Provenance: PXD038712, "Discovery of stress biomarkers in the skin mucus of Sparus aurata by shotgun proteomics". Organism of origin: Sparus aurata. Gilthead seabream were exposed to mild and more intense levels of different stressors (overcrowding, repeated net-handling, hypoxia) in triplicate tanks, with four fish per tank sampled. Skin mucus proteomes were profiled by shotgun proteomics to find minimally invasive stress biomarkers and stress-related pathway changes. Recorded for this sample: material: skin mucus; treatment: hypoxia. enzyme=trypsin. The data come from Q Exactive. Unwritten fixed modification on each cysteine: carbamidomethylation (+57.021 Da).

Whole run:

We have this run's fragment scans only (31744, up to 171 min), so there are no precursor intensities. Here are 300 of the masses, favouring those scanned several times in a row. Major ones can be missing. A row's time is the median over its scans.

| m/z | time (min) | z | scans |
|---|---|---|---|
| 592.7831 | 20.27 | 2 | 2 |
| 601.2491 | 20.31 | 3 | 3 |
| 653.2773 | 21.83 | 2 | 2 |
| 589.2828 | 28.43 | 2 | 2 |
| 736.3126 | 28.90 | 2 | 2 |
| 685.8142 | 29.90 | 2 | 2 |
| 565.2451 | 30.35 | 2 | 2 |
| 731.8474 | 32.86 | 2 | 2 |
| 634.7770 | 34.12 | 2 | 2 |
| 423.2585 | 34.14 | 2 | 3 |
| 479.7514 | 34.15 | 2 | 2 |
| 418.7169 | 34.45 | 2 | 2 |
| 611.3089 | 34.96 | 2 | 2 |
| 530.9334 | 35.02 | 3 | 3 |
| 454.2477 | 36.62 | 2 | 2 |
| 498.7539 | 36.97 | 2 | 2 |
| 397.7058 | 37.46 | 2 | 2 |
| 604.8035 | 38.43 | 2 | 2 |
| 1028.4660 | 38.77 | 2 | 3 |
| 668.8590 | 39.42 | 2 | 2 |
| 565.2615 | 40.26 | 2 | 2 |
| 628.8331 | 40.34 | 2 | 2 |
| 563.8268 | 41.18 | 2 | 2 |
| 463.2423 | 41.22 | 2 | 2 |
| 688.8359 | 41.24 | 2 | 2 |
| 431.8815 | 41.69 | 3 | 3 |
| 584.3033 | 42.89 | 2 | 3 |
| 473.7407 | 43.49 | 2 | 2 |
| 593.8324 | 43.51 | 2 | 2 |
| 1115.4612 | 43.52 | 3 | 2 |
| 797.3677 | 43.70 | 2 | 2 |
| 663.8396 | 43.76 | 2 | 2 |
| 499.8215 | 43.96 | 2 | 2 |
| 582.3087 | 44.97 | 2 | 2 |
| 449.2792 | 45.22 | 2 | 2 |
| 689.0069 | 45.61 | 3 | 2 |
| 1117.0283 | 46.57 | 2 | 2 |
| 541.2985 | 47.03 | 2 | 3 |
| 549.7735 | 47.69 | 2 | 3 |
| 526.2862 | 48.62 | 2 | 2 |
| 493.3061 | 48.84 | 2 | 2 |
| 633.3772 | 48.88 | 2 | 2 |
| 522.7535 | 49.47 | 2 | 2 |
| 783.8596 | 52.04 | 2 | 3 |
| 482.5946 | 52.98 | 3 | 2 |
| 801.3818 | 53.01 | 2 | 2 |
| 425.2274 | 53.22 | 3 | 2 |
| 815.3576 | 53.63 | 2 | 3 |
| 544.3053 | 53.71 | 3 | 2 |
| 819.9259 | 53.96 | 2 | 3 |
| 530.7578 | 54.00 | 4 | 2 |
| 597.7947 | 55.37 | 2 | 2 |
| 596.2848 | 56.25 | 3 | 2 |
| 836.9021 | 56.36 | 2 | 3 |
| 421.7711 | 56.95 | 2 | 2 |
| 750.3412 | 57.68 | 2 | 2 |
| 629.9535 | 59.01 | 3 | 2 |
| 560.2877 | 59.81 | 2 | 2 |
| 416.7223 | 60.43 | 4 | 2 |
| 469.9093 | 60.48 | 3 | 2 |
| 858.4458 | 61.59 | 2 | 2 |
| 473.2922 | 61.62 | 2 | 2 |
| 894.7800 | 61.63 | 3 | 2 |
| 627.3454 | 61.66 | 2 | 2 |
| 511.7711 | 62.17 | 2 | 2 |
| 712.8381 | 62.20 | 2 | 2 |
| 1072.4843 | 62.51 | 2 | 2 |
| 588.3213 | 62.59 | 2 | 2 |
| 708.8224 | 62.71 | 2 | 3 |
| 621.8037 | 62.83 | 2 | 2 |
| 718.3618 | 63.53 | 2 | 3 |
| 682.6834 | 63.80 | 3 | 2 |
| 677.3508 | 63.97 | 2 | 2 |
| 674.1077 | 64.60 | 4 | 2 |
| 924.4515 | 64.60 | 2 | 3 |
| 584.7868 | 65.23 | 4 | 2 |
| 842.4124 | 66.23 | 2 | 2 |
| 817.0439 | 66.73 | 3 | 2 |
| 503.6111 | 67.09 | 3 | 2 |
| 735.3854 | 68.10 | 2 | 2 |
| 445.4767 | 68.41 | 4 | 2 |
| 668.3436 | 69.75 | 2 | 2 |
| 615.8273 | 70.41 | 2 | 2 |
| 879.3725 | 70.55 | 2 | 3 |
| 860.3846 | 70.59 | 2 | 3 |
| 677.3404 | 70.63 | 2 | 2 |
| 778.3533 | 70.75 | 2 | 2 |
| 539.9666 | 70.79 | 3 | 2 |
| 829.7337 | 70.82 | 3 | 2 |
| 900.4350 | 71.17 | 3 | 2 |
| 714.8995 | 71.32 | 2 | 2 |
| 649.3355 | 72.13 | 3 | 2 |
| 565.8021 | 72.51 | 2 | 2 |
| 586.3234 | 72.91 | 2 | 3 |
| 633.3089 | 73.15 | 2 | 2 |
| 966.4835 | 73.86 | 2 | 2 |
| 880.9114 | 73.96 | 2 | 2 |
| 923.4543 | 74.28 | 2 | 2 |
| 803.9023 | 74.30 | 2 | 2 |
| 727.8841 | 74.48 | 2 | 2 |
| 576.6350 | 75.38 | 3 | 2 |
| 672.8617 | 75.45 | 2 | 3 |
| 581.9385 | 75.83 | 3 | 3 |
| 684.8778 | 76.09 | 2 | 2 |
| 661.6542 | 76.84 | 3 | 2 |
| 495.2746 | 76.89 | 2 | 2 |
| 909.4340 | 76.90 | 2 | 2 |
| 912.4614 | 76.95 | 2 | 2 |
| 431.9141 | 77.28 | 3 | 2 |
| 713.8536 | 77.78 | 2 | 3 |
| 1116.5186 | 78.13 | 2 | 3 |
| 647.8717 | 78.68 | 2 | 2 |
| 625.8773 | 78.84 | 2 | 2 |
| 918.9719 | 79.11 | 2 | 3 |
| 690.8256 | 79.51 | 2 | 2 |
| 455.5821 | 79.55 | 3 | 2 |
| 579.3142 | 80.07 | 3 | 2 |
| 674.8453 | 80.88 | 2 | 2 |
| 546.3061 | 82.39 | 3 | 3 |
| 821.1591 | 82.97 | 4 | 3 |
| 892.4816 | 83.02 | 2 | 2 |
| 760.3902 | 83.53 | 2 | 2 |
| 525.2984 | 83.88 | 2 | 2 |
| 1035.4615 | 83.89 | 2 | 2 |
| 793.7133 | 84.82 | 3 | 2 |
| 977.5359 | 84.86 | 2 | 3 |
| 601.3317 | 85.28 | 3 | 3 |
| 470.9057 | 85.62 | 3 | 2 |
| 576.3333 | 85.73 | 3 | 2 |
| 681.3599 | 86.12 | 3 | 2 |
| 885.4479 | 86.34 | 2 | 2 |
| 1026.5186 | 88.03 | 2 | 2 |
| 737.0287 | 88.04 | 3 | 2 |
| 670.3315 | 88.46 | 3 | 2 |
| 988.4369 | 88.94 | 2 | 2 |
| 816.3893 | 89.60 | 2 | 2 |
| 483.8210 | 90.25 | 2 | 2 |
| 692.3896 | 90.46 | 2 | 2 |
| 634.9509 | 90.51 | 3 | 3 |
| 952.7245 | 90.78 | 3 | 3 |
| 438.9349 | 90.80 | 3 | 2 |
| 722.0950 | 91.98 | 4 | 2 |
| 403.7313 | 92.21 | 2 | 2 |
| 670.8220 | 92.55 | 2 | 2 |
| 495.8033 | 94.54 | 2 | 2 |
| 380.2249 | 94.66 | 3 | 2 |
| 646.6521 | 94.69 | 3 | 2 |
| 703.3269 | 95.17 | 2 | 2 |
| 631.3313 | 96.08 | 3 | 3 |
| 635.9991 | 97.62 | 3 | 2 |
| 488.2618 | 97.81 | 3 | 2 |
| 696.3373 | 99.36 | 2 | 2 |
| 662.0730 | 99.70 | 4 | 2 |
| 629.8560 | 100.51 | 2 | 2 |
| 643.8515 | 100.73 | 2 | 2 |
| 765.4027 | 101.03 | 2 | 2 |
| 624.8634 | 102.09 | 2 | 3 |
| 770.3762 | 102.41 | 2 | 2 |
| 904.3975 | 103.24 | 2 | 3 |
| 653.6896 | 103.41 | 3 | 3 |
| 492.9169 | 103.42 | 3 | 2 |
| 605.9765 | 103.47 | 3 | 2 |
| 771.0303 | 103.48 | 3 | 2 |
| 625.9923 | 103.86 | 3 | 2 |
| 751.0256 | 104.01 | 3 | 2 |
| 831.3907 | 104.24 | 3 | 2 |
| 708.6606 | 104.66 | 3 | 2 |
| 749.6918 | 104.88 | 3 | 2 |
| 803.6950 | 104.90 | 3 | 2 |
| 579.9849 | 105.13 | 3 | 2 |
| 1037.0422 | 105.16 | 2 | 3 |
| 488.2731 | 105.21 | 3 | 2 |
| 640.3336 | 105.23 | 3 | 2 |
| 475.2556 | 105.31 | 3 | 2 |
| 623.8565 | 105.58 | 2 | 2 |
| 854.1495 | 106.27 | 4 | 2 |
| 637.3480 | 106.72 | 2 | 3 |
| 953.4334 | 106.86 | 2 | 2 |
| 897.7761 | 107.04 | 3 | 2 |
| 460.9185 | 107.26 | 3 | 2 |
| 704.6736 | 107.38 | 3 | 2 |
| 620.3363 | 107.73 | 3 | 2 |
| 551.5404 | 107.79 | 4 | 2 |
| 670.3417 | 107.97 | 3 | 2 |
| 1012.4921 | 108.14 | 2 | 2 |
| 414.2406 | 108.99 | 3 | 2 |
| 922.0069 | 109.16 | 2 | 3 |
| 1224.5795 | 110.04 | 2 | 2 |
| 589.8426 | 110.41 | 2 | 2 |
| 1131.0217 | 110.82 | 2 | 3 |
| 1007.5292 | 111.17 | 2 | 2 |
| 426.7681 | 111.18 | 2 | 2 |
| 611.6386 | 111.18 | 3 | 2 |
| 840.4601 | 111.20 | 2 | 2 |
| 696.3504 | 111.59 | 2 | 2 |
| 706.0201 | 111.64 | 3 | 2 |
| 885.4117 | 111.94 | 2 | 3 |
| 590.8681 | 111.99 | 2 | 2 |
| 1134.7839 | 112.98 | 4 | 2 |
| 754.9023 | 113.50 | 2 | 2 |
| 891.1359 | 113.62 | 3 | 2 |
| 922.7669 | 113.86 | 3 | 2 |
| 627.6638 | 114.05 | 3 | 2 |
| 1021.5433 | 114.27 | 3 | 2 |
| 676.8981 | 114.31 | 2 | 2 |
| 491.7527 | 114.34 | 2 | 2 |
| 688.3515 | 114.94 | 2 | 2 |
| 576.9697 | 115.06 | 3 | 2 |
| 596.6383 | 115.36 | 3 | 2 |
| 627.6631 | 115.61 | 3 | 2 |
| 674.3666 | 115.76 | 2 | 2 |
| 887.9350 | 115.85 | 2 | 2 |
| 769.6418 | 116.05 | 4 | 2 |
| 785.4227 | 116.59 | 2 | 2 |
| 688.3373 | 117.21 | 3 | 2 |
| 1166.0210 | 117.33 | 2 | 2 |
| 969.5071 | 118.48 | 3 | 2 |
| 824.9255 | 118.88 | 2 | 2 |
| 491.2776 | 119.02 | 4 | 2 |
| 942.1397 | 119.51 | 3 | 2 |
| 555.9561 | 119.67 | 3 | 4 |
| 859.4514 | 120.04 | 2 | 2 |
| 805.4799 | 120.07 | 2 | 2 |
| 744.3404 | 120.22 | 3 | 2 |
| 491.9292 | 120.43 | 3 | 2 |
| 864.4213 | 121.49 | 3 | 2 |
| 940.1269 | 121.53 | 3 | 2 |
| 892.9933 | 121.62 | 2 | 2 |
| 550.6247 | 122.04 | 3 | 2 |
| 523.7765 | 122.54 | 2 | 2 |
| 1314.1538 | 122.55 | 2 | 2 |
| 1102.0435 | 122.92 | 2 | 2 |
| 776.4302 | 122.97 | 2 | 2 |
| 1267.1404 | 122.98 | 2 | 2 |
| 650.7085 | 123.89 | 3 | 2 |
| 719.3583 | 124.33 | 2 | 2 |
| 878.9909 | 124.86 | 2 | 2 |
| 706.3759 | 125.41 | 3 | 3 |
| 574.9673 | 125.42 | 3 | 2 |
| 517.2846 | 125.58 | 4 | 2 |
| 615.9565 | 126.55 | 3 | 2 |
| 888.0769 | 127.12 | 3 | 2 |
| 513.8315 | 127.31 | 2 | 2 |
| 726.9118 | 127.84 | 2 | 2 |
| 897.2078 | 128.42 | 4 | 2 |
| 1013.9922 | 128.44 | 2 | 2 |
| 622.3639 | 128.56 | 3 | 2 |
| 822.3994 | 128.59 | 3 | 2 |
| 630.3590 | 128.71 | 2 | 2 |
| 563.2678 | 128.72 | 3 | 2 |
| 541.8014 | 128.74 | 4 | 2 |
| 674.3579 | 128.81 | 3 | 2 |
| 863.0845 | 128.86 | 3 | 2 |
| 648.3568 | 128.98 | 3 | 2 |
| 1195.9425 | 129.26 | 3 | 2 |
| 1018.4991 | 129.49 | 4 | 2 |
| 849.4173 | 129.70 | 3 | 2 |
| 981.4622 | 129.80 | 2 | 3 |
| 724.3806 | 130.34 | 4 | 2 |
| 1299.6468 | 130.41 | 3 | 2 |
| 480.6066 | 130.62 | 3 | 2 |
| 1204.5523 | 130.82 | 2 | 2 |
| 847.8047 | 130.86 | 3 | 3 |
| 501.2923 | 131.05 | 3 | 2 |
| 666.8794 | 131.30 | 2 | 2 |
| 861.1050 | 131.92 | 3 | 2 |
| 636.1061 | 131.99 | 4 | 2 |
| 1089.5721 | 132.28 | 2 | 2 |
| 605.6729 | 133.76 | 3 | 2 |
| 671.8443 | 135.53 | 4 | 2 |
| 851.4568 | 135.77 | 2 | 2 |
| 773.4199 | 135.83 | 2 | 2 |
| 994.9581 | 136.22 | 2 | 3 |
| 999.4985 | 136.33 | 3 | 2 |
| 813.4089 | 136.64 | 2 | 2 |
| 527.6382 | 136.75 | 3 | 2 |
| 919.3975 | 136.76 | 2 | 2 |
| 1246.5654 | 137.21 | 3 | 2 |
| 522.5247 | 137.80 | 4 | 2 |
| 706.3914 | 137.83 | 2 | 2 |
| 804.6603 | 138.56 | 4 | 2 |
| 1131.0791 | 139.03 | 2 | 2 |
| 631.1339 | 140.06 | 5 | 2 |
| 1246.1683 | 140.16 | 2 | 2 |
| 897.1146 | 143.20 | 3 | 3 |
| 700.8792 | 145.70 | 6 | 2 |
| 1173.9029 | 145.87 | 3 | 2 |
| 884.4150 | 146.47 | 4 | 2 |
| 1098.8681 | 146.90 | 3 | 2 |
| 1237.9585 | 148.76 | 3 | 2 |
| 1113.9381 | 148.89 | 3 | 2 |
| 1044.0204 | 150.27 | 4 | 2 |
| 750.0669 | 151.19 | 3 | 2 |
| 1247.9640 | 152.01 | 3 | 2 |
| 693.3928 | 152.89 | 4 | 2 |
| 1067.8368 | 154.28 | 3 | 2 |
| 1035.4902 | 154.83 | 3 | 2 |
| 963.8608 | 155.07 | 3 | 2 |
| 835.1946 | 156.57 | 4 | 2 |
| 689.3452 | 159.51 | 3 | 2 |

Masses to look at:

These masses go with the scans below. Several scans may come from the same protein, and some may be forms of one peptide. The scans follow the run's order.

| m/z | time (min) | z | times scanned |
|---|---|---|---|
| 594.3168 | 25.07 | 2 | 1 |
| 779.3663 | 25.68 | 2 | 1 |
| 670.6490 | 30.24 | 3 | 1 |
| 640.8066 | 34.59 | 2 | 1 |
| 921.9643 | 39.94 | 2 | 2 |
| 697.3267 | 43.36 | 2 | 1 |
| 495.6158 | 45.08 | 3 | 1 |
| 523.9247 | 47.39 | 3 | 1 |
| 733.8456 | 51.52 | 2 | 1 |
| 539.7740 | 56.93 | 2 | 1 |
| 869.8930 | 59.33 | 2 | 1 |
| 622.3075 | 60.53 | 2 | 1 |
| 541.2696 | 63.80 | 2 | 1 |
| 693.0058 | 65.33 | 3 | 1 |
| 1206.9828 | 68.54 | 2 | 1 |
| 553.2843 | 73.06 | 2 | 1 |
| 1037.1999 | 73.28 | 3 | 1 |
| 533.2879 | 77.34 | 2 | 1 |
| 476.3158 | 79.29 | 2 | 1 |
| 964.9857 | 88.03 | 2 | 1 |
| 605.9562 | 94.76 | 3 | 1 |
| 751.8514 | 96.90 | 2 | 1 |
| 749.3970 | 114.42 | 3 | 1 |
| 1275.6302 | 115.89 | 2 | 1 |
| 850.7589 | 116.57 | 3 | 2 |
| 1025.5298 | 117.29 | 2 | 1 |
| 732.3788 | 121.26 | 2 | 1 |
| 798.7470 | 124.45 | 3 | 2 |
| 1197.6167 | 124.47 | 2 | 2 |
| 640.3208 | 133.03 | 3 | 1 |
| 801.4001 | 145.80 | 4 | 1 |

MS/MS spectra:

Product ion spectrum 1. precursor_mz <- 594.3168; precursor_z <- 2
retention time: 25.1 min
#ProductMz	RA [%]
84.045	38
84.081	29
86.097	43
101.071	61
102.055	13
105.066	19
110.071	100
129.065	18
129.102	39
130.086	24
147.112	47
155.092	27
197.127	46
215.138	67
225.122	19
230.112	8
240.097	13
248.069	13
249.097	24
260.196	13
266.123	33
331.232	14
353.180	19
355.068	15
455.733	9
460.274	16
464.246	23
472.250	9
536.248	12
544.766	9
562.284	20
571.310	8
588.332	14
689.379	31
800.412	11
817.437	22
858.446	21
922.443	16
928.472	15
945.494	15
Peak identities: 84.045 E-18 immonium, 84.081 K-17 immonium, 86.097 L/I immonium, 101.071 Q immonium, 102.055 a1, 129.102 y1-18, 130.086 y1-17, 147.112 y1, 215.138 a2, 225.122 b2-18, 230.112 internal-QT, 260.196 y2, 331.232 y3, 353.180 b3-18, 460.274 y4, 464.246 y8-18^2, 571.310 y5-17, 588.332 y5, 689.379 y6, 800.412 y7-17, 817.437 y7, 928.472 y8-17, 945.494 y8
Shortlist:
- EIQQTQEALK - 99%

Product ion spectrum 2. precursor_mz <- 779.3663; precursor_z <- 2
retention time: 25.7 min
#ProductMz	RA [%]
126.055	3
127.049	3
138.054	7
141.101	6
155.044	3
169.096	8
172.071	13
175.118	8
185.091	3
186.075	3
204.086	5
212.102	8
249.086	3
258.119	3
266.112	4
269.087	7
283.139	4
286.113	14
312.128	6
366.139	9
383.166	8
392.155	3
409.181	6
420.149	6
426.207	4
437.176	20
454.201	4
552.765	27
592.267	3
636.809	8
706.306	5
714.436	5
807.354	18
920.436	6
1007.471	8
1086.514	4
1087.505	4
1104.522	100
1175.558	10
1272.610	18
Peak identities: 141.101 internal-PA-28, 155.044 b2-17, 169.096 internal-PA, 172.071 b2, 175.118 y1, 185.091 internal-PS, 212.102 internal-NP, 258.119 a3, 269.087 b3-17, 283.139 internal-NPA, 286.113 b3, 366.139 b4-17, 383.166 b4, 426.207 a5, 437.176 b5-17, 454.201 b5, 552.765 y10^2, 592.267 y5, 636.809 y12^2, 706.306 y6, 807.354 y7, 920.436 y8, 1007.471 y9, 1086.514 y10-18, 1087.505 y10-17, 1104.522 y10, 1175.558 y11, 1272.610 y12
Shortlist:
- GNNPAPSITNSQSDR - 99%

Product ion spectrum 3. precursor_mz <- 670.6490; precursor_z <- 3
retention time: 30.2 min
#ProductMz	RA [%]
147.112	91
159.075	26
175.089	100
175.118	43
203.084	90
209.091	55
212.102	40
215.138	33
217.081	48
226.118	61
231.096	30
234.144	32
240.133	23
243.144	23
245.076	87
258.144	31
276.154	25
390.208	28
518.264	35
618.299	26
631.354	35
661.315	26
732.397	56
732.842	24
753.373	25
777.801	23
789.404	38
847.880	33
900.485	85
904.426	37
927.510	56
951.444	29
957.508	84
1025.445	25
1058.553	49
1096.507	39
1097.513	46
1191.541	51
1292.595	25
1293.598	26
Peak identities: 147.112 y1, 175.089 a2, 203.084 b2, 732.397 y6, 732.842 y14^2, 789.404 y7, 847.880 y16^2, 904.426 y8, 1191.541 y11, 1292.595 y12, 1293.598 y12 M+1
Shortlist:
- AMLTETATGTEDGQEEAKK - 99%

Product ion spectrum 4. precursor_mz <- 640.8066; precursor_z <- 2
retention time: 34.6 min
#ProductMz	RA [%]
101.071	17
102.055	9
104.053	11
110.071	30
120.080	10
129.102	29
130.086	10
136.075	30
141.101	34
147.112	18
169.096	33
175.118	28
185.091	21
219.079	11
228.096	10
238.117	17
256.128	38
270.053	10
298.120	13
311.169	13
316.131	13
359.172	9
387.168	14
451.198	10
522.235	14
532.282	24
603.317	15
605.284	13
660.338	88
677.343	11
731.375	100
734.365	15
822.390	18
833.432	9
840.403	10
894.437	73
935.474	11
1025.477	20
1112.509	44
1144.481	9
Peak identities: 104.053 M immonium, 136.075 Y immonium, 141.101 a2, 169.096 b2, 175.118 y1, 185.091 internal-PS, 219.079 internal-SM, 238.117 b3-18, 256.128 b3, 298.120 internal-PSM-18, 316.131 internal-PSM, 359.172 a4, 387.168 b4, 532.282 y6, 603.317 y7, 605.284 y13^2, 660.338 y8, 731.375 y9, 894.437 y10, 1025.477 y11, 1112.509 y12
Shortlist:
- APSMYAGAGGSGVR - 99%

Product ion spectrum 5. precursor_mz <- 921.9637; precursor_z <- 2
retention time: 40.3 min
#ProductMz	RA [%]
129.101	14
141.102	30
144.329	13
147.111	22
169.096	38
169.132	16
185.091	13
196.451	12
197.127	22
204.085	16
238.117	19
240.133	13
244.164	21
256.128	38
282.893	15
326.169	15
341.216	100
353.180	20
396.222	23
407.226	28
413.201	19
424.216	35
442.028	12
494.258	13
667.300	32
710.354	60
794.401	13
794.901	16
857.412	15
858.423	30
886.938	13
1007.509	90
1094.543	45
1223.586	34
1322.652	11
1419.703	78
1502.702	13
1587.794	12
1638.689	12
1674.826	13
Peak identities: 129.101 y1-18, 141.102 a2, 147.111 y1, 169.096 b2, 169.132 internal-PV-28, 185.091 internal-PS, 197.127 internal-PV, 238.117 b3-18, 244.164 y2, 256.128 b3, 326.169 internal-PVE, 341.216 y3, 353.180 b4, 396.222 a5, 413.201 internal-PVES, 424.216 b5, 494.258 internal-PAPVE, 667.300 internal-PPNTQE, 710.354 y13^2, 794.401 y15^2, 794.901 y15^2 M+1, 1007.509 y9, 1094.543 y10, 1223.586 y11, 1322.652 y12, 1419.703 y13, 1502.702 b15, 1587.794 y15, 1674.826 y16
Shortlist:
- APSPAPVESPPNTQEPPK - 99%

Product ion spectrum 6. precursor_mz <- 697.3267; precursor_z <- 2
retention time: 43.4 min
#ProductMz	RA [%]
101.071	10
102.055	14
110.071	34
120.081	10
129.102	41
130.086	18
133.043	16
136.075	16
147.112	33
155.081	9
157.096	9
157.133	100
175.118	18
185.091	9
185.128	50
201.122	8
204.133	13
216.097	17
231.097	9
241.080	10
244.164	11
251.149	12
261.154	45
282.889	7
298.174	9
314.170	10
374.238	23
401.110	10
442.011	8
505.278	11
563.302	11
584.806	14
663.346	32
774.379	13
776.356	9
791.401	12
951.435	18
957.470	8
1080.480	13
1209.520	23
Peak identities: 101.071 Q immonium, 102.055 E immonium, 129.102 y1-18, 130.086 y1-17, 133.043 C(cam) immonium, 147.112 y1, 157.133 a2, 185.128 b2, 204.133 y2, 261.154 y3, 314.170 b3, 374.238 y4, 505.278 y5, 663.346 y7, 774.379 y8-17, 791.401 y8, 951.435 y9, 1080.480 y10, 1209.520 y11
Shortlist:
- AIEECQGTMLGGK - 99%

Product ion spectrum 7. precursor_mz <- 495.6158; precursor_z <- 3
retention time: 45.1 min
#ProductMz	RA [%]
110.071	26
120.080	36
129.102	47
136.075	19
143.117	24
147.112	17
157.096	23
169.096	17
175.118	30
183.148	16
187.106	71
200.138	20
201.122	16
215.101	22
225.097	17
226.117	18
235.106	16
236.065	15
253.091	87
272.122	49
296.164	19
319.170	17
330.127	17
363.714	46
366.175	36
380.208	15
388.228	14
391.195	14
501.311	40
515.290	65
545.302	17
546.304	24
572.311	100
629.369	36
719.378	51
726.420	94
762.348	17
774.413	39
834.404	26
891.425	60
Peak identities: 110.071 H immonium, 175.118 y1, 225.097 a2, 253.091 b2, 296.164 b5^2, 363.714 y6^2, 366.175 b3, 380.208 b7^2, 388.228 y3, 501.311 y4, 629.369 y5, 726.420 y6
Shortlist:
- DHLKPPAPQINVR - 99%

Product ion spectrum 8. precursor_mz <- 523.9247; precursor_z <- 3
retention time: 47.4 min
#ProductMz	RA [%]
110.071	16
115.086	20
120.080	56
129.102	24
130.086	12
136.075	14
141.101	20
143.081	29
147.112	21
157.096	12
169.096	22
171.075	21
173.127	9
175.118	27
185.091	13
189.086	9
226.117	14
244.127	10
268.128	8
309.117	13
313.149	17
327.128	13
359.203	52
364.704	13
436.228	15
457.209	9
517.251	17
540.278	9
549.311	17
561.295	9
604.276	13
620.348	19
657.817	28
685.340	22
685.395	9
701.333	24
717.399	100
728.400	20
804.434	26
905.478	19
Peak identities: 120.080 F immonium, 141.101 a2, 169.096 b2, 175.118 y1, 517.251 y4, 657.817 y11^2, 685.340 y6, 701.333 y12^2
Shortlist:
- APSPFNRDPAPMNR - 90%
Probably mixed in: AATSPALFNR, charge 2, m/z 524.28; its peaks: 143.081 b2, 244.127 b3, 436.228 y3, 549.311 y4, 620.348 y5, 717.399 y6, 804.434 y7, 905.478 y8

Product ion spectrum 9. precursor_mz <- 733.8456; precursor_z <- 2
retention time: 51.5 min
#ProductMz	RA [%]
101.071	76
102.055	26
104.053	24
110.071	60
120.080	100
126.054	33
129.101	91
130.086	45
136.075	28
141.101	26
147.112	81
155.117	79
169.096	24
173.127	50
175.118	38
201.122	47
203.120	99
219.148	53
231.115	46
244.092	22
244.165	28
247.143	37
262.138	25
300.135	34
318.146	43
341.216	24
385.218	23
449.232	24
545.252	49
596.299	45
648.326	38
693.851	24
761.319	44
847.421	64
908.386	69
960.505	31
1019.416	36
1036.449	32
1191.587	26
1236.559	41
Peak identities: 101.071 Q immonium, 102.055 E immonium, 104.053 M immonium, 110.071 H immonium, 120.080 F immonium, 129.101 y1-18, 130.086 y1-17, 147.112 y1, 173.127 internal-SL-28, 201.122 internal-SL, 203.120 a2, 231.115 b2, 300.135 b3-18, 318.146 b3, 385.218 y3, 545.252 y4, 761.319 y6, 908.386 y7, 1019.416 y8-17, 1036.449 y8, 1236.559 y10
Shortlist:
- VMSLQFSECHTK - 99%

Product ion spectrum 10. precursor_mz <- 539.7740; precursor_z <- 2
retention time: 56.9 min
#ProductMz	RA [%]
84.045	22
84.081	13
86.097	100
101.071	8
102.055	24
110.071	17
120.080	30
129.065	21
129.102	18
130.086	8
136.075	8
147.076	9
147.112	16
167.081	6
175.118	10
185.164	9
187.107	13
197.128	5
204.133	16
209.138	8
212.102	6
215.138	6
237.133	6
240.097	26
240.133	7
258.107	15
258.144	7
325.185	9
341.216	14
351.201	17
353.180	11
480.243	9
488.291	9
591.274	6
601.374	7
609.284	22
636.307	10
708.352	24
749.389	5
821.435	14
Peak identities: 84.045 E-18 immonium, 84.081 K-17 immonium, 86.097 L/I immonium, 101.071 Q immonium, 102.055 a1, 120.080 F immonium, 129.102 y1-18, 130.086 y1-17, 147.112 y1, 187.107 y2-17, 204.133 y2, 240.097 b2-18, 258.107 b2, 341.216 internal-QIV, 351.201 y3, 353.180 b3-18, 480.243 y4, 591.274 y5-18, 609.284 y5, 708.352 y6, 821.435 y7
Shortlist:
- EQIVEEFGK - 99%

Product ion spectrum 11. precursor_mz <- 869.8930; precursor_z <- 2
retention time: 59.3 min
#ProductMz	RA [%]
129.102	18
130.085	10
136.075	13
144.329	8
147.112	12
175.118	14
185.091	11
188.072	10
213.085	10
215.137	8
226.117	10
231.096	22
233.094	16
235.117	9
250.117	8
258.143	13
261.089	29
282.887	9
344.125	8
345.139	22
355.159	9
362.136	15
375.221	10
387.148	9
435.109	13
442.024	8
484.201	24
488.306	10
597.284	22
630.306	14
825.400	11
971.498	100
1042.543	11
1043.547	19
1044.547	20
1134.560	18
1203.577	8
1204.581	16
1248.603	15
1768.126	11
Peak identities: 129.102 y1-18, 130.085 y1-17, 136.075 Y immonium, 147.112 y1, 213.085 internal-ET-18, 226.117 internal-PQ, 231.096 internal-ET, 233.094 a2, 258.143 y2-18, 261.089 b2, 344.125 b3-18, 345.139 internal-TEN, 355.159 internal-PQE, 362.136 b3, 375.221 y3, 387.148 internal-QEE, 484.201 internal-PQEE, 488.306 y4, 597.284 internal-PQEEI, 971.498 y8, 1134.560 y9, 1248.603 y10
Shortlist:
- METENYPQEEIVEK - 99%

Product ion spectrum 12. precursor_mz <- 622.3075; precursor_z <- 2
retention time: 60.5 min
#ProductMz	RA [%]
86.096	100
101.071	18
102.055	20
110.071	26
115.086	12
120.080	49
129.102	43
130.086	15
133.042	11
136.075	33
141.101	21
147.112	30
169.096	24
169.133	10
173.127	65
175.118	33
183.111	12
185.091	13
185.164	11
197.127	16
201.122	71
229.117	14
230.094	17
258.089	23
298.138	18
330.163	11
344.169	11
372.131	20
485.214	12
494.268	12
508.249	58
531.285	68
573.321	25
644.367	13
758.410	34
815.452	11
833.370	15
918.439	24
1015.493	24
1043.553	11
Peak identities: 86.096 L/I immonium, 133.042 C(cam) immonium, 175.118 y1, 201.122 a2, 229.117 b2, 230.094 internal-PC-28, 258.089 internal-PC, 372.131 internal-PCN, 485.214 internal-LPCN, 508.249 y9^2, 531.285 y5, 644.367 y6, 758.410 y7, 918.439 y8, 1015.493 y9
Shortlist:
- DLPCNLPTTGR - 99%

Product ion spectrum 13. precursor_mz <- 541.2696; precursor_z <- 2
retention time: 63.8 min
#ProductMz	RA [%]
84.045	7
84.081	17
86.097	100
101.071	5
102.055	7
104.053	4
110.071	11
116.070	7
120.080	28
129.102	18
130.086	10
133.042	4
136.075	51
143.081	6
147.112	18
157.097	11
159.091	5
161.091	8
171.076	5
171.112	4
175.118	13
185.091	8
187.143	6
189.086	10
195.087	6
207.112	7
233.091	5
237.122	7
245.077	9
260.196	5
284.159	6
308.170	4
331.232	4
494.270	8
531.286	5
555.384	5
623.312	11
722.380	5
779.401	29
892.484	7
Peak identities: 84.081 K-17 immonium, 86.097 L/I immonium, 129.102 y1-18, 130.086 y1-17, 136.075 Y immonium, 147.112 y1, 159.091 W immonium, 260.196 y2, 331.232 y3
Shortlist:
- YNDTWAAIK - 90%

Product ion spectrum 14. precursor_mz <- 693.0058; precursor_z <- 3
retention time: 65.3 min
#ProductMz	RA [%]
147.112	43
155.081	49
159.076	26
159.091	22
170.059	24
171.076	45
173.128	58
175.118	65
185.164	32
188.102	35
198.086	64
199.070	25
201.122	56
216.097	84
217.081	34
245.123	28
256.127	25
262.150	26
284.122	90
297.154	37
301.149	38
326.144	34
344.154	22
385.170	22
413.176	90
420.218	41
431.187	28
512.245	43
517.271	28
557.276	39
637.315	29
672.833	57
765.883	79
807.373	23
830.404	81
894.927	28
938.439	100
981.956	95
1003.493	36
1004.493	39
Peak identities: 159.091 W immonium, 173.128 a2, 175.118 y1, 201.122 b2, 256.127 internal-SAP, 517.271 y5, 637.315 y11^2, 672.833 y12^2, 765.883 y14^2, 830.404 y15^2, 894.927 y16^2, 938.439 y17^2, 981.956 y18^2
Shortlist:
- LSSEESVAWRDEAVSSAPR via the M+1 peak - 99%

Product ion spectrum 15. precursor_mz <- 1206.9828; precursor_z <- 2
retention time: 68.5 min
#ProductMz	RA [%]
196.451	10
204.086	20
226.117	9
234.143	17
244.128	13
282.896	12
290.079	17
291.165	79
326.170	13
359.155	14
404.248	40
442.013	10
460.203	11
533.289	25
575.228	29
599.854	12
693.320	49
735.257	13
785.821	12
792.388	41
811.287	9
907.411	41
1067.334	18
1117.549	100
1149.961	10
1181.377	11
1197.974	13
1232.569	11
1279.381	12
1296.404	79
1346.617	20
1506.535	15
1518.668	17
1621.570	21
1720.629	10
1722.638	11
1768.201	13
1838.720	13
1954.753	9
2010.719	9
Peak identities: 226.117 b2-18, 234.143 y2, 244.128 b2, 290.079 internal-CE, 291.165 y3, 326.170 internal-DPI, 359.155 b3, 404.248 y4, 460.203 b4, 533.289 y5, 575.228 b5, 693.320 y6, 735.257 b6, 792.388 y7, 811.287 b14^2, 907.411 y8, 1067.334 b9, 1117.549 y10, 1181.377 b10, 1197.974 parent-18^2, 1232.569 y11, 1279.381 b11-17, 1296.404 b11, 1346.617 y12, 1506.535 b13, 1518.668 y14, 1621.570 b14, 1720.629 b15, 1838.720 y16
Shortlist:
- DKDTDCCGDNDPIDVCEIGSK - 99%

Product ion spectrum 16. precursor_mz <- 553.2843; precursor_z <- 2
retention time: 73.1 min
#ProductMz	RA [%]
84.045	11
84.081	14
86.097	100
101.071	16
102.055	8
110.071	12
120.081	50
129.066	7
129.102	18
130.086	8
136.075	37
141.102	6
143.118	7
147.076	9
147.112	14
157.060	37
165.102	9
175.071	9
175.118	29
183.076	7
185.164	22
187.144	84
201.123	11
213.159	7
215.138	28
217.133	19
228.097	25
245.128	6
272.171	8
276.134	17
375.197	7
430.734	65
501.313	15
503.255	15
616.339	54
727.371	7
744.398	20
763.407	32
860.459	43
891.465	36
Peak identities: 86.097 L/I immonium, 120.081 F immonium, 147.076 a2, 157.060 b2-18, 175.071 b2, 175.118 y1, 185.164 internal-VL-28, 213.159 internal-VL, 217.133 internal-PF-28, 228.097 b3-18, 245.128 internal-PF, 430.734 y7^2, 501.313 y4, 616.339 y5, 763.407 y6, 860.459 y7
Shortlist:
- SSAPFDNVLR - 99%

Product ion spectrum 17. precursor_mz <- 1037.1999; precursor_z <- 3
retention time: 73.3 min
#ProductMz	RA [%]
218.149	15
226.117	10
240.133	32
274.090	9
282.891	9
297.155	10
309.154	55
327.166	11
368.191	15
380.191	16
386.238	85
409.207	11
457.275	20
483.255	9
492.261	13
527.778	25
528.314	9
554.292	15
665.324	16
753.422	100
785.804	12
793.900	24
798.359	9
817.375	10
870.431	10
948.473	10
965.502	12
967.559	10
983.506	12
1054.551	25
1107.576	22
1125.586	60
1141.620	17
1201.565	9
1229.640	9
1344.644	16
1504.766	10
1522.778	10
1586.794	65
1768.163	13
Peak identities: 218.149 y2, 226.117 b2, 240.133 internal-AAP, 297.155 internal-PQA, 309.154 b3-18, 327.166 b3, 368.191 internal-PQAA, 386.238 y4, 409.207 b4-17, 457.275 y5, 528.314 y6, 554.292 b5, 665.324 b6-17, 753.422 y8, 793.900 y17^2, 870.431 b8, 965.502 b9-18, 967.559 y10, 983.506 b9, 1054.551 b10, 1107.576 b11-18, 1125.586 b11, 1141.620 y12, 1504.766 b16-18, 1522.778 b16, 1586.794 y17
Shortlist:
- QPTVQQSTLAAPAASAPSSSSSSTLPQAAPAAK via the M+1 peak - 90%

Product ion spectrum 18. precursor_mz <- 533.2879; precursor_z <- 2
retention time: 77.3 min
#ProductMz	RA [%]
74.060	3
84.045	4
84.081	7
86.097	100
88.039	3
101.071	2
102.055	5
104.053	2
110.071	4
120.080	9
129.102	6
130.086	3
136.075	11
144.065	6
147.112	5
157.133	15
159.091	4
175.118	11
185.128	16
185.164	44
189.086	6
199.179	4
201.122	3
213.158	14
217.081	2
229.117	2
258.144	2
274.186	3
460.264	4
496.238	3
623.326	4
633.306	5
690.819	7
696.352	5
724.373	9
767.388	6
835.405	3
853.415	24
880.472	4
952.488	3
Peak identities: 74.060 T immonium, 84.045 E-18 immonium, 86.097 L/I immonium, 102.055 E immonium, 136.075 Y immonium, 159.091 W immonium, 175.118 y1, 185.164 a2, 201.122 internal-VE-28, 213.158 b2, 229.117 internal-VE, 274.186 y2, 460.264 y3, 623.326 y4, 724.373 y5, 835.405 y6-18, 853.415 y6, 952.488 y7
Shortlist:
- LVETYWVR - 99%

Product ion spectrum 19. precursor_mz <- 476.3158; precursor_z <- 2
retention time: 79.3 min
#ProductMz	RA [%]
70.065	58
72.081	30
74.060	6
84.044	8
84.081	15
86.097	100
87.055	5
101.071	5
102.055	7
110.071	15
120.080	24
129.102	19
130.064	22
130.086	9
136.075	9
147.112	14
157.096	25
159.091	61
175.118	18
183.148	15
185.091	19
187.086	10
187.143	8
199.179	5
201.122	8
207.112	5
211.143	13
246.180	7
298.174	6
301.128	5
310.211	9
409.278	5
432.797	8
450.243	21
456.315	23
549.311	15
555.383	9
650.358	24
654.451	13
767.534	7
Peak identities: 70.065 P immonium, 72.081 V immonium, 84.081 K-17 immonium, 86.097 L/I immonium, 129.102 y1-18, 130.086 y1-17, 147.112 y1, 157.096 a2, 183.148 internal-PI-28, 185.091 b2, 211.143 internal-PI, 246.180 y2, 298.174 b3, 310.211 internal-PIV, 409.278 internal-PIVV, 432.797 y8^2, 456.315 y4, 555.383 y5, 654.451 y6, 767.534 y7
Shortlist:
- SPIVVPLVK - 99%

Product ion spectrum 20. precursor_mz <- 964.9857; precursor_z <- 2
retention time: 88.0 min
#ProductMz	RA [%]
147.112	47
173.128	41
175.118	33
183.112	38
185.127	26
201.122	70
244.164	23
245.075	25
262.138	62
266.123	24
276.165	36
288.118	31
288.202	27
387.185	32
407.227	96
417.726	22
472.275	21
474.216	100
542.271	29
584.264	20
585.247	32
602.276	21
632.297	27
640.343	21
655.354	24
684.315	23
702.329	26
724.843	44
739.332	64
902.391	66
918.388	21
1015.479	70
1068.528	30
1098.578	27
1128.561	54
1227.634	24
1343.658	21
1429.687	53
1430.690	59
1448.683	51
Peak identities: 147.112 y1, 173.128 a2, 183.112 b2-18, 201.122 b2, 262.138 y2, 266.123 internal-HQ, 288.118 internal-TEG, 387.185 b4, 474.216 y4, 542.271 internal-LYHQ, 584.264 y5-18, 585.247 y5-17, 602.276 y5, 684.315 b7-18, 702.329 b7, 739.332 y6, 902.391 y7, 1015.479 y8, 1128.561 y9, 1227.634 y10, 1429.687 y12, 1430.690 y12 M+1
Shortlist:
- VTEGLSDVILYHQPDDK - 99%

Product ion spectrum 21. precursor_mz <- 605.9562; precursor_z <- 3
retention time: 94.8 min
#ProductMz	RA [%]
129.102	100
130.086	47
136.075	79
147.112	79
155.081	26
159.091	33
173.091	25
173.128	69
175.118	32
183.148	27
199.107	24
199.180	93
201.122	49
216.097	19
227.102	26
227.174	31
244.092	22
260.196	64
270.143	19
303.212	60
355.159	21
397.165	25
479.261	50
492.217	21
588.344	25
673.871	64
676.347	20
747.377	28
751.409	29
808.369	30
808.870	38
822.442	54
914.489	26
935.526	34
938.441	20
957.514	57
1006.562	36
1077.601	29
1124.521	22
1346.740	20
Peak identities: 129.102 y1-18, 130.086 y1-17, 147.112 y1, 159.091 W immonium, 173.128 a2, 201.122 b2, 260.196 y2, 355.159 internal-PEQ, 492.217 internal-PEQH, 676.347 y6, 808.369 y13^2, 808.870 y13^2 M+1, 938.441 y8, 1124.521 y9
Shortlist:
- LSPEQHWDFTAEDLK - 90%

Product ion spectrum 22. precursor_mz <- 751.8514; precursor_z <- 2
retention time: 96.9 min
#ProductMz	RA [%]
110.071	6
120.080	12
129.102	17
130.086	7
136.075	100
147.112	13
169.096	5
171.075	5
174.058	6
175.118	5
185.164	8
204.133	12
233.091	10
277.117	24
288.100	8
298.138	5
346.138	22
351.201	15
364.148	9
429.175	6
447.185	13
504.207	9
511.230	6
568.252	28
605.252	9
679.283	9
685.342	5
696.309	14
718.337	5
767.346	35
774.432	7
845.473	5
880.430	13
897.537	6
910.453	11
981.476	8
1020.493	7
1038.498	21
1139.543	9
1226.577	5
Peak identities: 120.080 F immonium, 129.102 y1-18, 130.086 y1-17, 136.075 Y immonium, 147.112 y1, 204.133 y2, 277.117 b2, 346.138 b3-18, 351.201 y3, 364.148 b3, 447.185 b4-18, 504.207 b5-18, 511.230 y4, 568.252 y5, 605.252 b6-18, 679.283 y6-17, 696.309 y6, 718.337 b7-18, 767.346 y7, 880.430 y8, 981.476 y9, 1020.493 y10-18, 1038.498 y10, 1139.543 y11, 1226.577 y12
Shortlist:
- (+42.01)-AYSTGTLAQGCFGK - 99%

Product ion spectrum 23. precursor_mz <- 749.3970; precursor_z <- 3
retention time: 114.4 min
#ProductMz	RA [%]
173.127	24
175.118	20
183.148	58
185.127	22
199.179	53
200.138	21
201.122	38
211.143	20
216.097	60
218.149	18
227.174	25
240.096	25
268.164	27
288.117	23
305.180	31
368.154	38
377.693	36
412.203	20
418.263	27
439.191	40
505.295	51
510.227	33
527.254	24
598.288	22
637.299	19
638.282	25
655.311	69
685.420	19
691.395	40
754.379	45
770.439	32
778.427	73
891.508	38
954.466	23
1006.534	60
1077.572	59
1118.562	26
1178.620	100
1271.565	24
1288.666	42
Peak identities: 201.122 y4-17^2, 216.097 internal-SQ, 240.096 b2-17, 288.117 internal-TAD, 305.180 y3, 368.154 b3-17, 418.263 y4, 439.191 b4-17, 505.295 y5, 510.227 b5-17, 527.254 b5, 598.288 b6, 637.299 b7-18, 638.282 b7-17, 655.311 b7, 691.395 y7, 754.379 b8, 778.427 y8, 891.508 y9, 1006.534 y10, 1077.572 y11, 1178.620 y12
Shortlist:
- QQQAAAGVSQVTADLSSVSLGTK - 90%

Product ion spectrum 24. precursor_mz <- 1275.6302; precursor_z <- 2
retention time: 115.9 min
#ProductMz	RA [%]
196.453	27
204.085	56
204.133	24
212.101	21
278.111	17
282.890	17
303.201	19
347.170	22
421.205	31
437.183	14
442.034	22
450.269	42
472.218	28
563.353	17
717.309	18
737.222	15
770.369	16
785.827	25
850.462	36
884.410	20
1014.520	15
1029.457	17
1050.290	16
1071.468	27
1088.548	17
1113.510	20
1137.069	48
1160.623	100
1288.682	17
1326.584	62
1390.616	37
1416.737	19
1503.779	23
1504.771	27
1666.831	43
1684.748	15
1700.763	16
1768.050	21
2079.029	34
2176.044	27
Peak identities: 204.133 y2, 212.101 internal-PN, 278.111 b3, 303.201 y3, 421.205 internal-PPPE, 450.269 y4, 472.218 b5, 563.353 y5, 850.462 y8, 884.410 b9, 1029.457 b10-18, 1088.548 y21^2, 1137.069 y22^2, 1160.623 y11, 1288.682 y12, 1390.616 b14, 1416.737 y14, 1503.779 y15, 1504.771 y15 M+1, 1666.831 y16, 2079.029 y20
Shortlist:
- YGGPPPESVYSGAQPNVGTEIFVGK - 99%

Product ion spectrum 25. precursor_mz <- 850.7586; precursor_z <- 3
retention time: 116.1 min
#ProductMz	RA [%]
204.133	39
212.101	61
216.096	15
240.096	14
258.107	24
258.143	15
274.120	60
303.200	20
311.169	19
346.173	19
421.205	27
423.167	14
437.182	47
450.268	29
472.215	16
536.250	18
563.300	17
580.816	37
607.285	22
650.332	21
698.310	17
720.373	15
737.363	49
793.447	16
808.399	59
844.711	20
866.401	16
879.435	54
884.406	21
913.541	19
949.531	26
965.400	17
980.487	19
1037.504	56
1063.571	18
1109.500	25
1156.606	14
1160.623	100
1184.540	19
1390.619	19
Same neutral mass as scan 24, in a different charge state and at about the same time. The peaks in common include that scan's b5, b9, b14, y2, y3, y4 and y11.
Peak identities: 204.133 y2, 212.101 internal-GGP, 216.096 internal-SGA, 258.143 internal-VGT, 303.200 y3, 311.169 internal-PNV, 421.205 internal-PPPE, 450.268 y4, 472.215 b5, 580.816 y11^2, 698.310 b7, 793.447 y7, 866.401 b9-18, 884.406 b9, 949.531 y9, 1063.571 y10, 1160.623 y11, 1390.619 b14
Shortlist:
- YGGPPPESVYSGAQPNVGTEIFVGK - 90%
Probably mixed in: LCYVALDFEQEM(+15.99)GTAASSSSLEK, charge 3, m/z 851.39; its peaks: 274.120 b2, 437.182 b3, 536.250 b4, 563.300 y5, 607.285 b5, 650.332 y6, 720.373 b6, 737.363 y7, 808.399 y8, 879.435 y9, 980.487 y10, 1037.504 y11, 1184.540 y12

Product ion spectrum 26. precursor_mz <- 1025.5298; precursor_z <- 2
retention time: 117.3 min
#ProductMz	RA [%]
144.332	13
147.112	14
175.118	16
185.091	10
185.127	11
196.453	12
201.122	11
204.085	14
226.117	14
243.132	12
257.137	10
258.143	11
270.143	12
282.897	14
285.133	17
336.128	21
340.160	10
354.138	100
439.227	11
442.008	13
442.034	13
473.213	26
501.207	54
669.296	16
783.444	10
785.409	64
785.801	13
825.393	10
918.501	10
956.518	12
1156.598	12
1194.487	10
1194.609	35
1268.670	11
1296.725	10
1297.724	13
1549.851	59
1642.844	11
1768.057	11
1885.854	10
Peak identities: 147.112 y1, 185.127 internal-AL, 226.117 internal-PQ, 243.132 internal-LE, 257.137 internal-HF-28, 258.143 y2-18, 285.133 internal-HF, 336.128 b3-18, 340.160 internal-PQN, 354.138 b3, 439.227 internal-PQNV, 473.213 a4, 501.207 b4, 669.296 b6, 785.409 y7, 1268.670 y12, 1549.851 y15
Shortlist:
- SEHFPALLEAGLPQNVAEK - 90%

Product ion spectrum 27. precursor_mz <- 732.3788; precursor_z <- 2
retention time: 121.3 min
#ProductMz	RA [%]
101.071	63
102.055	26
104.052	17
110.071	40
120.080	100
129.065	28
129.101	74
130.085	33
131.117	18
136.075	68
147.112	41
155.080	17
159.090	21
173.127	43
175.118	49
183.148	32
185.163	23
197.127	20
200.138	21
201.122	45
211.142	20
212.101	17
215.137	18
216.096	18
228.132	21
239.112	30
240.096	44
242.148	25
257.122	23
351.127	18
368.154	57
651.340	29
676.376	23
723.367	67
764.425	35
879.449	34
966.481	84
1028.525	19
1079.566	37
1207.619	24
Peak identities: 101.071 a1, 102.055 E immonium, 120.080 F immonium, 173.127 internal-LS-28, 175.118 y1, 201.122 internal-LS, 239.112 b2-18, 240.096 b2-17, 242.148 internal-QL, 257.122 b2, 368.154 b3-17, 651.340 y5, 723.367 parent-18^2, 764.425 y6, 879.449 y7, 966.481 y8, 1079.566 y9, 1207.619 y10
Shortlist:
- QQQLSDLSEFLR - 99%

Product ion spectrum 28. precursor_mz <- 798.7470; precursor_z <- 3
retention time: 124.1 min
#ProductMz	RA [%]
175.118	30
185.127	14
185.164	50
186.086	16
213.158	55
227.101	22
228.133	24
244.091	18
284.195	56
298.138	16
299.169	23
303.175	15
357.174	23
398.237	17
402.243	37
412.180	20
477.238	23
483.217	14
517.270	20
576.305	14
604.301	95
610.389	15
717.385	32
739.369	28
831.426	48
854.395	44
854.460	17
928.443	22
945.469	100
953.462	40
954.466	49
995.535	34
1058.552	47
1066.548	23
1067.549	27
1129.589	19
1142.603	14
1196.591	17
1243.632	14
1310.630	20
Peak identities: 175.118 y1, 185.127 internal-IA, 185.164 a2, 186.086 internal-AN, 213.158 b2, 227.101 internal-PE, 228.133 internal-IN, 284.195 b3, 298.138 internal-PEA, 299.169 internal-AIN, 303.175 y2, 398.237 internal-AINV, 402.243 y3, 412.180 internal-PEAN, 483.217 internal-PEANA, 517.270 y4, 604.301 y5, 610.389 b6, 717.385 y6, 831.426 y7, 854.460 b8, 928.443 y8-17, 945.469 y8, 1058.552 y9, 1129.589 y10, 1243.632 y11
Shortlist:
- VIAINVEDPEANALNNISDVQR - 99%

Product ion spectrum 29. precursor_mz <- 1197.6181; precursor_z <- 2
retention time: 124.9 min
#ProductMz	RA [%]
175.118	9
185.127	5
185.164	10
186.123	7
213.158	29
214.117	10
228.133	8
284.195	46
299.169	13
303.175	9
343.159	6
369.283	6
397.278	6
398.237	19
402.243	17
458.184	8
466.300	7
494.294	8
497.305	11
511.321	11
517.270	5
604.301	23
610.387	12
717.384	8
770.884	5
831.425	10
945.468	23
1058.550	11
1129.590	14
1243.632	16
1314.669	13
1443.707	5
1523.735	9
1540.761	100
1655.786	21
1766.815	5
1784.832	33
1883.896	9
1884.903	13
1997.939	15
The same neutral mass as scan 28, in a different charge state. Recurring here: scan 28's y4, y5, y6, y7, y8, y9, y10 and y11.
Peak identities: 175.118 y1, 185.127 internal-IA, 185.164 a2, 186.123 internal-NV-28, 213.158 b2, 214.117 internal-NV, 228.133 internal-IN, 284.195 b3, 299.169 internal-AIN, 303.175 y2, 343.159 internal-NVE, 369.283 a4, 397.278 b4, 398.237 internal-AINV, 402.243 y3, 458.184 internal-NVED, 494.294 b5-17, 511.321 b5, 517.270 y4, 604.301 y5, 610.387 b6, 717.384 y6, 770.884 y14^2, 831.425 y7, 945.468 y8, 1058.550 y9, 1129.590 y10, 1243.632 y11, 1314.669 y12, 1443.707 y13, 1523.735 y14-17, 1540.761 y14, 1655.786 y15, 1766.815 y16-18, 1784.832 y16, 1883.896 y17, 1884.903 y17 M+1, 1997.939 y18
Shortlist:
- VIAINVEDPEANALNNISDVQR - 99%

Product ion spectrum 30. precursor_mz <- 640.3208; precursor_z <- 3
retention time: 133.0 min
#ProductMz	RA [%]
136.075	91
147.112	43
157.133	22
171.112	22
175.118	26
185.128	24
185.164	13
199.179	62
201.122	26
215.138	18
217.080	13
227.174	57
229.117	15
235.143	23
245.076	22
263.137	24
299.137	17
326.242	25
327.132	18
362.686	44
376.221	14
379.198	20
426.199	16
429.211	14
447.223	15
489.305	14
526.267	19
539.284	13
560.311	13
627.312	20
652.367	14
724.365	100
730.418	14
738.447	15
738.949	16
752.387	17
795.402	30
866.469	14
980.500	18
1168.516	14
Peak identities: 136.075 Y immonium, 147.112 y1, 199.179 a2, 217.080 internal-DE-28, 227.174 b2, 235.143 internal-VY-28, 245.076 internal-DE, 263.137 internal-VY, 299.137 internal-YY-28, 326.242 b3, 327.132 internal-YY, 362.686 y6^2, 376.221 internal-LVY, 379.198 y3, 426.199 internal-VYY, 447.223 internal-PTFT, 489.305 b4, 526.267 y4, 539.284 internal-LVYY, 627.312 y5, 652.367 b5, 724.365 y6, 795.402 y7, 866.469 b7, 1168.516 y10
Shortlist:
- ILVYYVDEEAPTFTMK - 99%

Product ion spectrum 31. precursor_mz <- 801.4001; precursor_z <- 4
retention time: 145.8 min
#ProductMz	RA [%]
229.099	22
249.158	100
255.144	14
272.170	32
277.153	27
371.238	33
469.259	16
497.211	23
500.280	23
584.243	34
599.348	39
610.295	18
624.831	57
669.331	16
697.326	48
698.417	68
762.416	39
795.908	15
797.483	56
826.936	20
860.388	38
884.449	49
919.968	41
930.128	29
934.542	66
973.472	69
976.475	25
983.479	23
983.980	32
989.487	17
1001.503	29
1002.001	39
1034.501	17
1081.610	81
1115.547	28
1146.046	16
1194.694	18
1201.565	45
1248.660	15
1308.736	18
Peak identities: 229.099 internal-PM, 249.158 a2, 255.144 y2-17, 272.170 y2, 277.153 b2, 371.238 y3, 497.211 internal-PFHD, 500.280 y4, 599.348 y5, 610.295 internal-PFHDI, 698.417 y6, 762.416 y13^2, 797.483 y7, 826.936 y14^2, 860.388 b7, 884.449 y15^2, 919.968 y16^2, 934.542 y8, 973.472 b8, 1001.503 y17^2, 1002.001 y17^2 M+1, 1081.610 y9, 1115.547 y19^2, 1194.694 y10, 1201.565 b10, 1308.736 y11
Shortlist:
- YISPFHDIPMYADESQNIFHVVVEVPR - 99%

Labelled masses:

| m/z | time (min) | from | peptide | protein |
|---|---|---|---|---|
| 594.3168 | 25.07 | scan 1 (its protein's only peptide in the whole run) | EIQQTQEALK | Septin-type G domain-containing protein (A0A671VMV8) (rests on one peptide) |
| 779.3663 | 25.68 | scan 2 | GNNPAPSITNSQSDR | AIG1-type G domain-containing protein (A0A671U0M7) |
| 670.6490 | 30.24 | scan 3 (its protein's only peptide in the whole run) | AMLTETATGTEDGQEEAKK | MRPS16 (rests on one peptide) |
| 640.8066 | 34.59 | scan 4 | APSMYAGAGGSGVR | Keratin, type I cytoskeletal 13-like (A0A671WD04) (or a close relative) |
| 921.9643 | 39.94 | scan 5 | APSPAPVESPPNTQEPPK | G3BP2 |
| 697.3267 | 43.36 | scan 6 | AIEECQGTMLGGK | trnau1apb |
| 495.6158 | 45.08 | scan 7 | DHLKPPAPQINVR | non-specific serine/threonine protein kinase (A0A671Y3S1) |
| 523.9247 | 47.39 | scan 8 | APSPFNRDPAPMNR | non-specific serine/threonine protein kinase (A0A671Y3S1) |
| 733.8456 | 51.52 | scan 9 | VMSLQFSECHTK | G3BP2 |
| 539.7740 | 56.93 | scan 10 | EQIVEEFGK | a variant or close relative of SYNCRIP |
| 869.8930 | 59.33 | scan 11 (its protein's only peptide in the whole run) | METENYPQEEIVEK | LARP7 (rests on one peptide) |
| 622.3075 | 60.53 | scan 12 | DLPCNLPTTGR | non-specific serine/threonine protein kinase (A0A671Y3S1) |
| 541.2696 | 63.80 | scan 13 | YNDTWAAIK | non-specific serine/threonine protein kinase (A0A671Y3S1) |
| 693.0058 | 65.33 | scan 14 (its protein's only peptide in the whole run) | LSSEESVAWRDEAVSSAPR via the M+1 peak | ITSN1 (rests on one peptide) |
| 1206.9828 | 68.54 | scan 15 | DKDTDCCGDNDPIDVCEIGSK | PPA1 |
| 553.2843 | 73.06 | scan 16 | SSAPFDNVLR | AIG1-type G domain-containing protein (A0A671U0M7) |
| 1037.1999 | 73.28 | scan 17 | QPTVQQSTLAAPAASAPSSSSSSTLPQAAPAAK via the M+1 peak | ARHGAP4 |
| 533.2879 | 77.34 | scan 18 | LVETYWVR | EPCAM |
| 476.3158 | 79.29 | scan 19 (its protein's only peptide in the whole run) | SPIVVPLVK | NRBP1 (rests on one peptide) |
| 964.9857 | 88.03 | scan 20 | VTEGLSDVILYHQPDDK | a variant or close relative of SYNCRIP |
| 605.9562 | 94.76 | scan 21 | LSPEQHWDFTAEDLK | MAP2K4 |
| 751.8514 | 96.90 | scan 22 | (+42.01)-AYSTGTLAQGCFGK | non-specific serine/threonine protein kinase (A0A671Y3S1) |
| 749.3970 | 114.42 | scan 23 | QQQAAAGVSQVTADLSSVSLGTK | si:ch211-244b2.4 |
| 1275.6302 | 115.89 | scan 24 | YGGPPPESVYSGAQPNVGTEIFVGK | a variant or close relative of SYNCRIP |
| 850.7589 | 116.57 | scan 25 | YGGPPPESVYSGAQPNVGTEIFVGK | a variant or close relative of SYNCRIP |
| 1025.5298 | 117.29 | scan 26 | SEHFPALLEAGLPQNVAEK | a variant or close relative of SYNCRIP |
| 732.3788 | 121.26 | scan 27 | QQQLSDLSEFLR | ARHGAP4 |
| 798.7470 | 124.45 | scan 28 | VIAINVEDPEANALNNISDVQR | PPA1 |
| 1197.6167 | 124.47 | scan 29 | VIAINVEDPEANALNNISDVQR | PPA1 |
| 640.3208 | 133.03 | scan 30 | ILVYYVDEEAPTFTMK | EPCAM |
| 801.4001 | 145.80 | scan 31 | YISPFHDIPMYADESQNIFHVVVEVPR | PPA1 |

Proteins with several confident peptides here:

- Scans 2 and 16: 2 peptides of AIG1-type G domain-containing protein (A0A671U0M7). These scans cover residues 762-776 and 782-791 of its 835 residues.
- Scans 5 and 9: 2 peptides of G3BP stress granule assembly factor 2b (G3BP2, A0A671WR87). These scans cover residues 65-76 and 226-243 of its 508 residues.
- Scans 7, 8, 12, 13 and 22: 5 peptides of non-specific serine/threonine protein kinase (zmp:0000000881, A0A671Y3S1). These scans cover residues 2-15, 21-29, 260-272, 352-365 and 445-455 of its 494 residues.
- Scans 10, 20, 24, 25 and 26: 4 peptides of Synaptotagmin binding, cytoplasmic RNA interacting protein, like (SYNCRIP, A0A671YXQ6) or of its close relatives.
- Scans 15, 28, 29 and 31: 3 peptides of inorganic diphosphatase (PPA1, A0A671XX14). These scans cover residues 27-53, 109-129 and 157-178 of its 291 residues.
- Scans 17 and 27: 2 peptides of Rho GTPase activating protein 4 (ARHGAP4, A0A671UBH8). These scans cover residues 44-55 and 891-923 of its 939 residues.
- Scans 18 and 30: 2 peptides of Epithelial cell adhesion molecule (EPCAM, A0A671V6T6). These scans cover residues 139-146 and 247-262 of its 308 residues.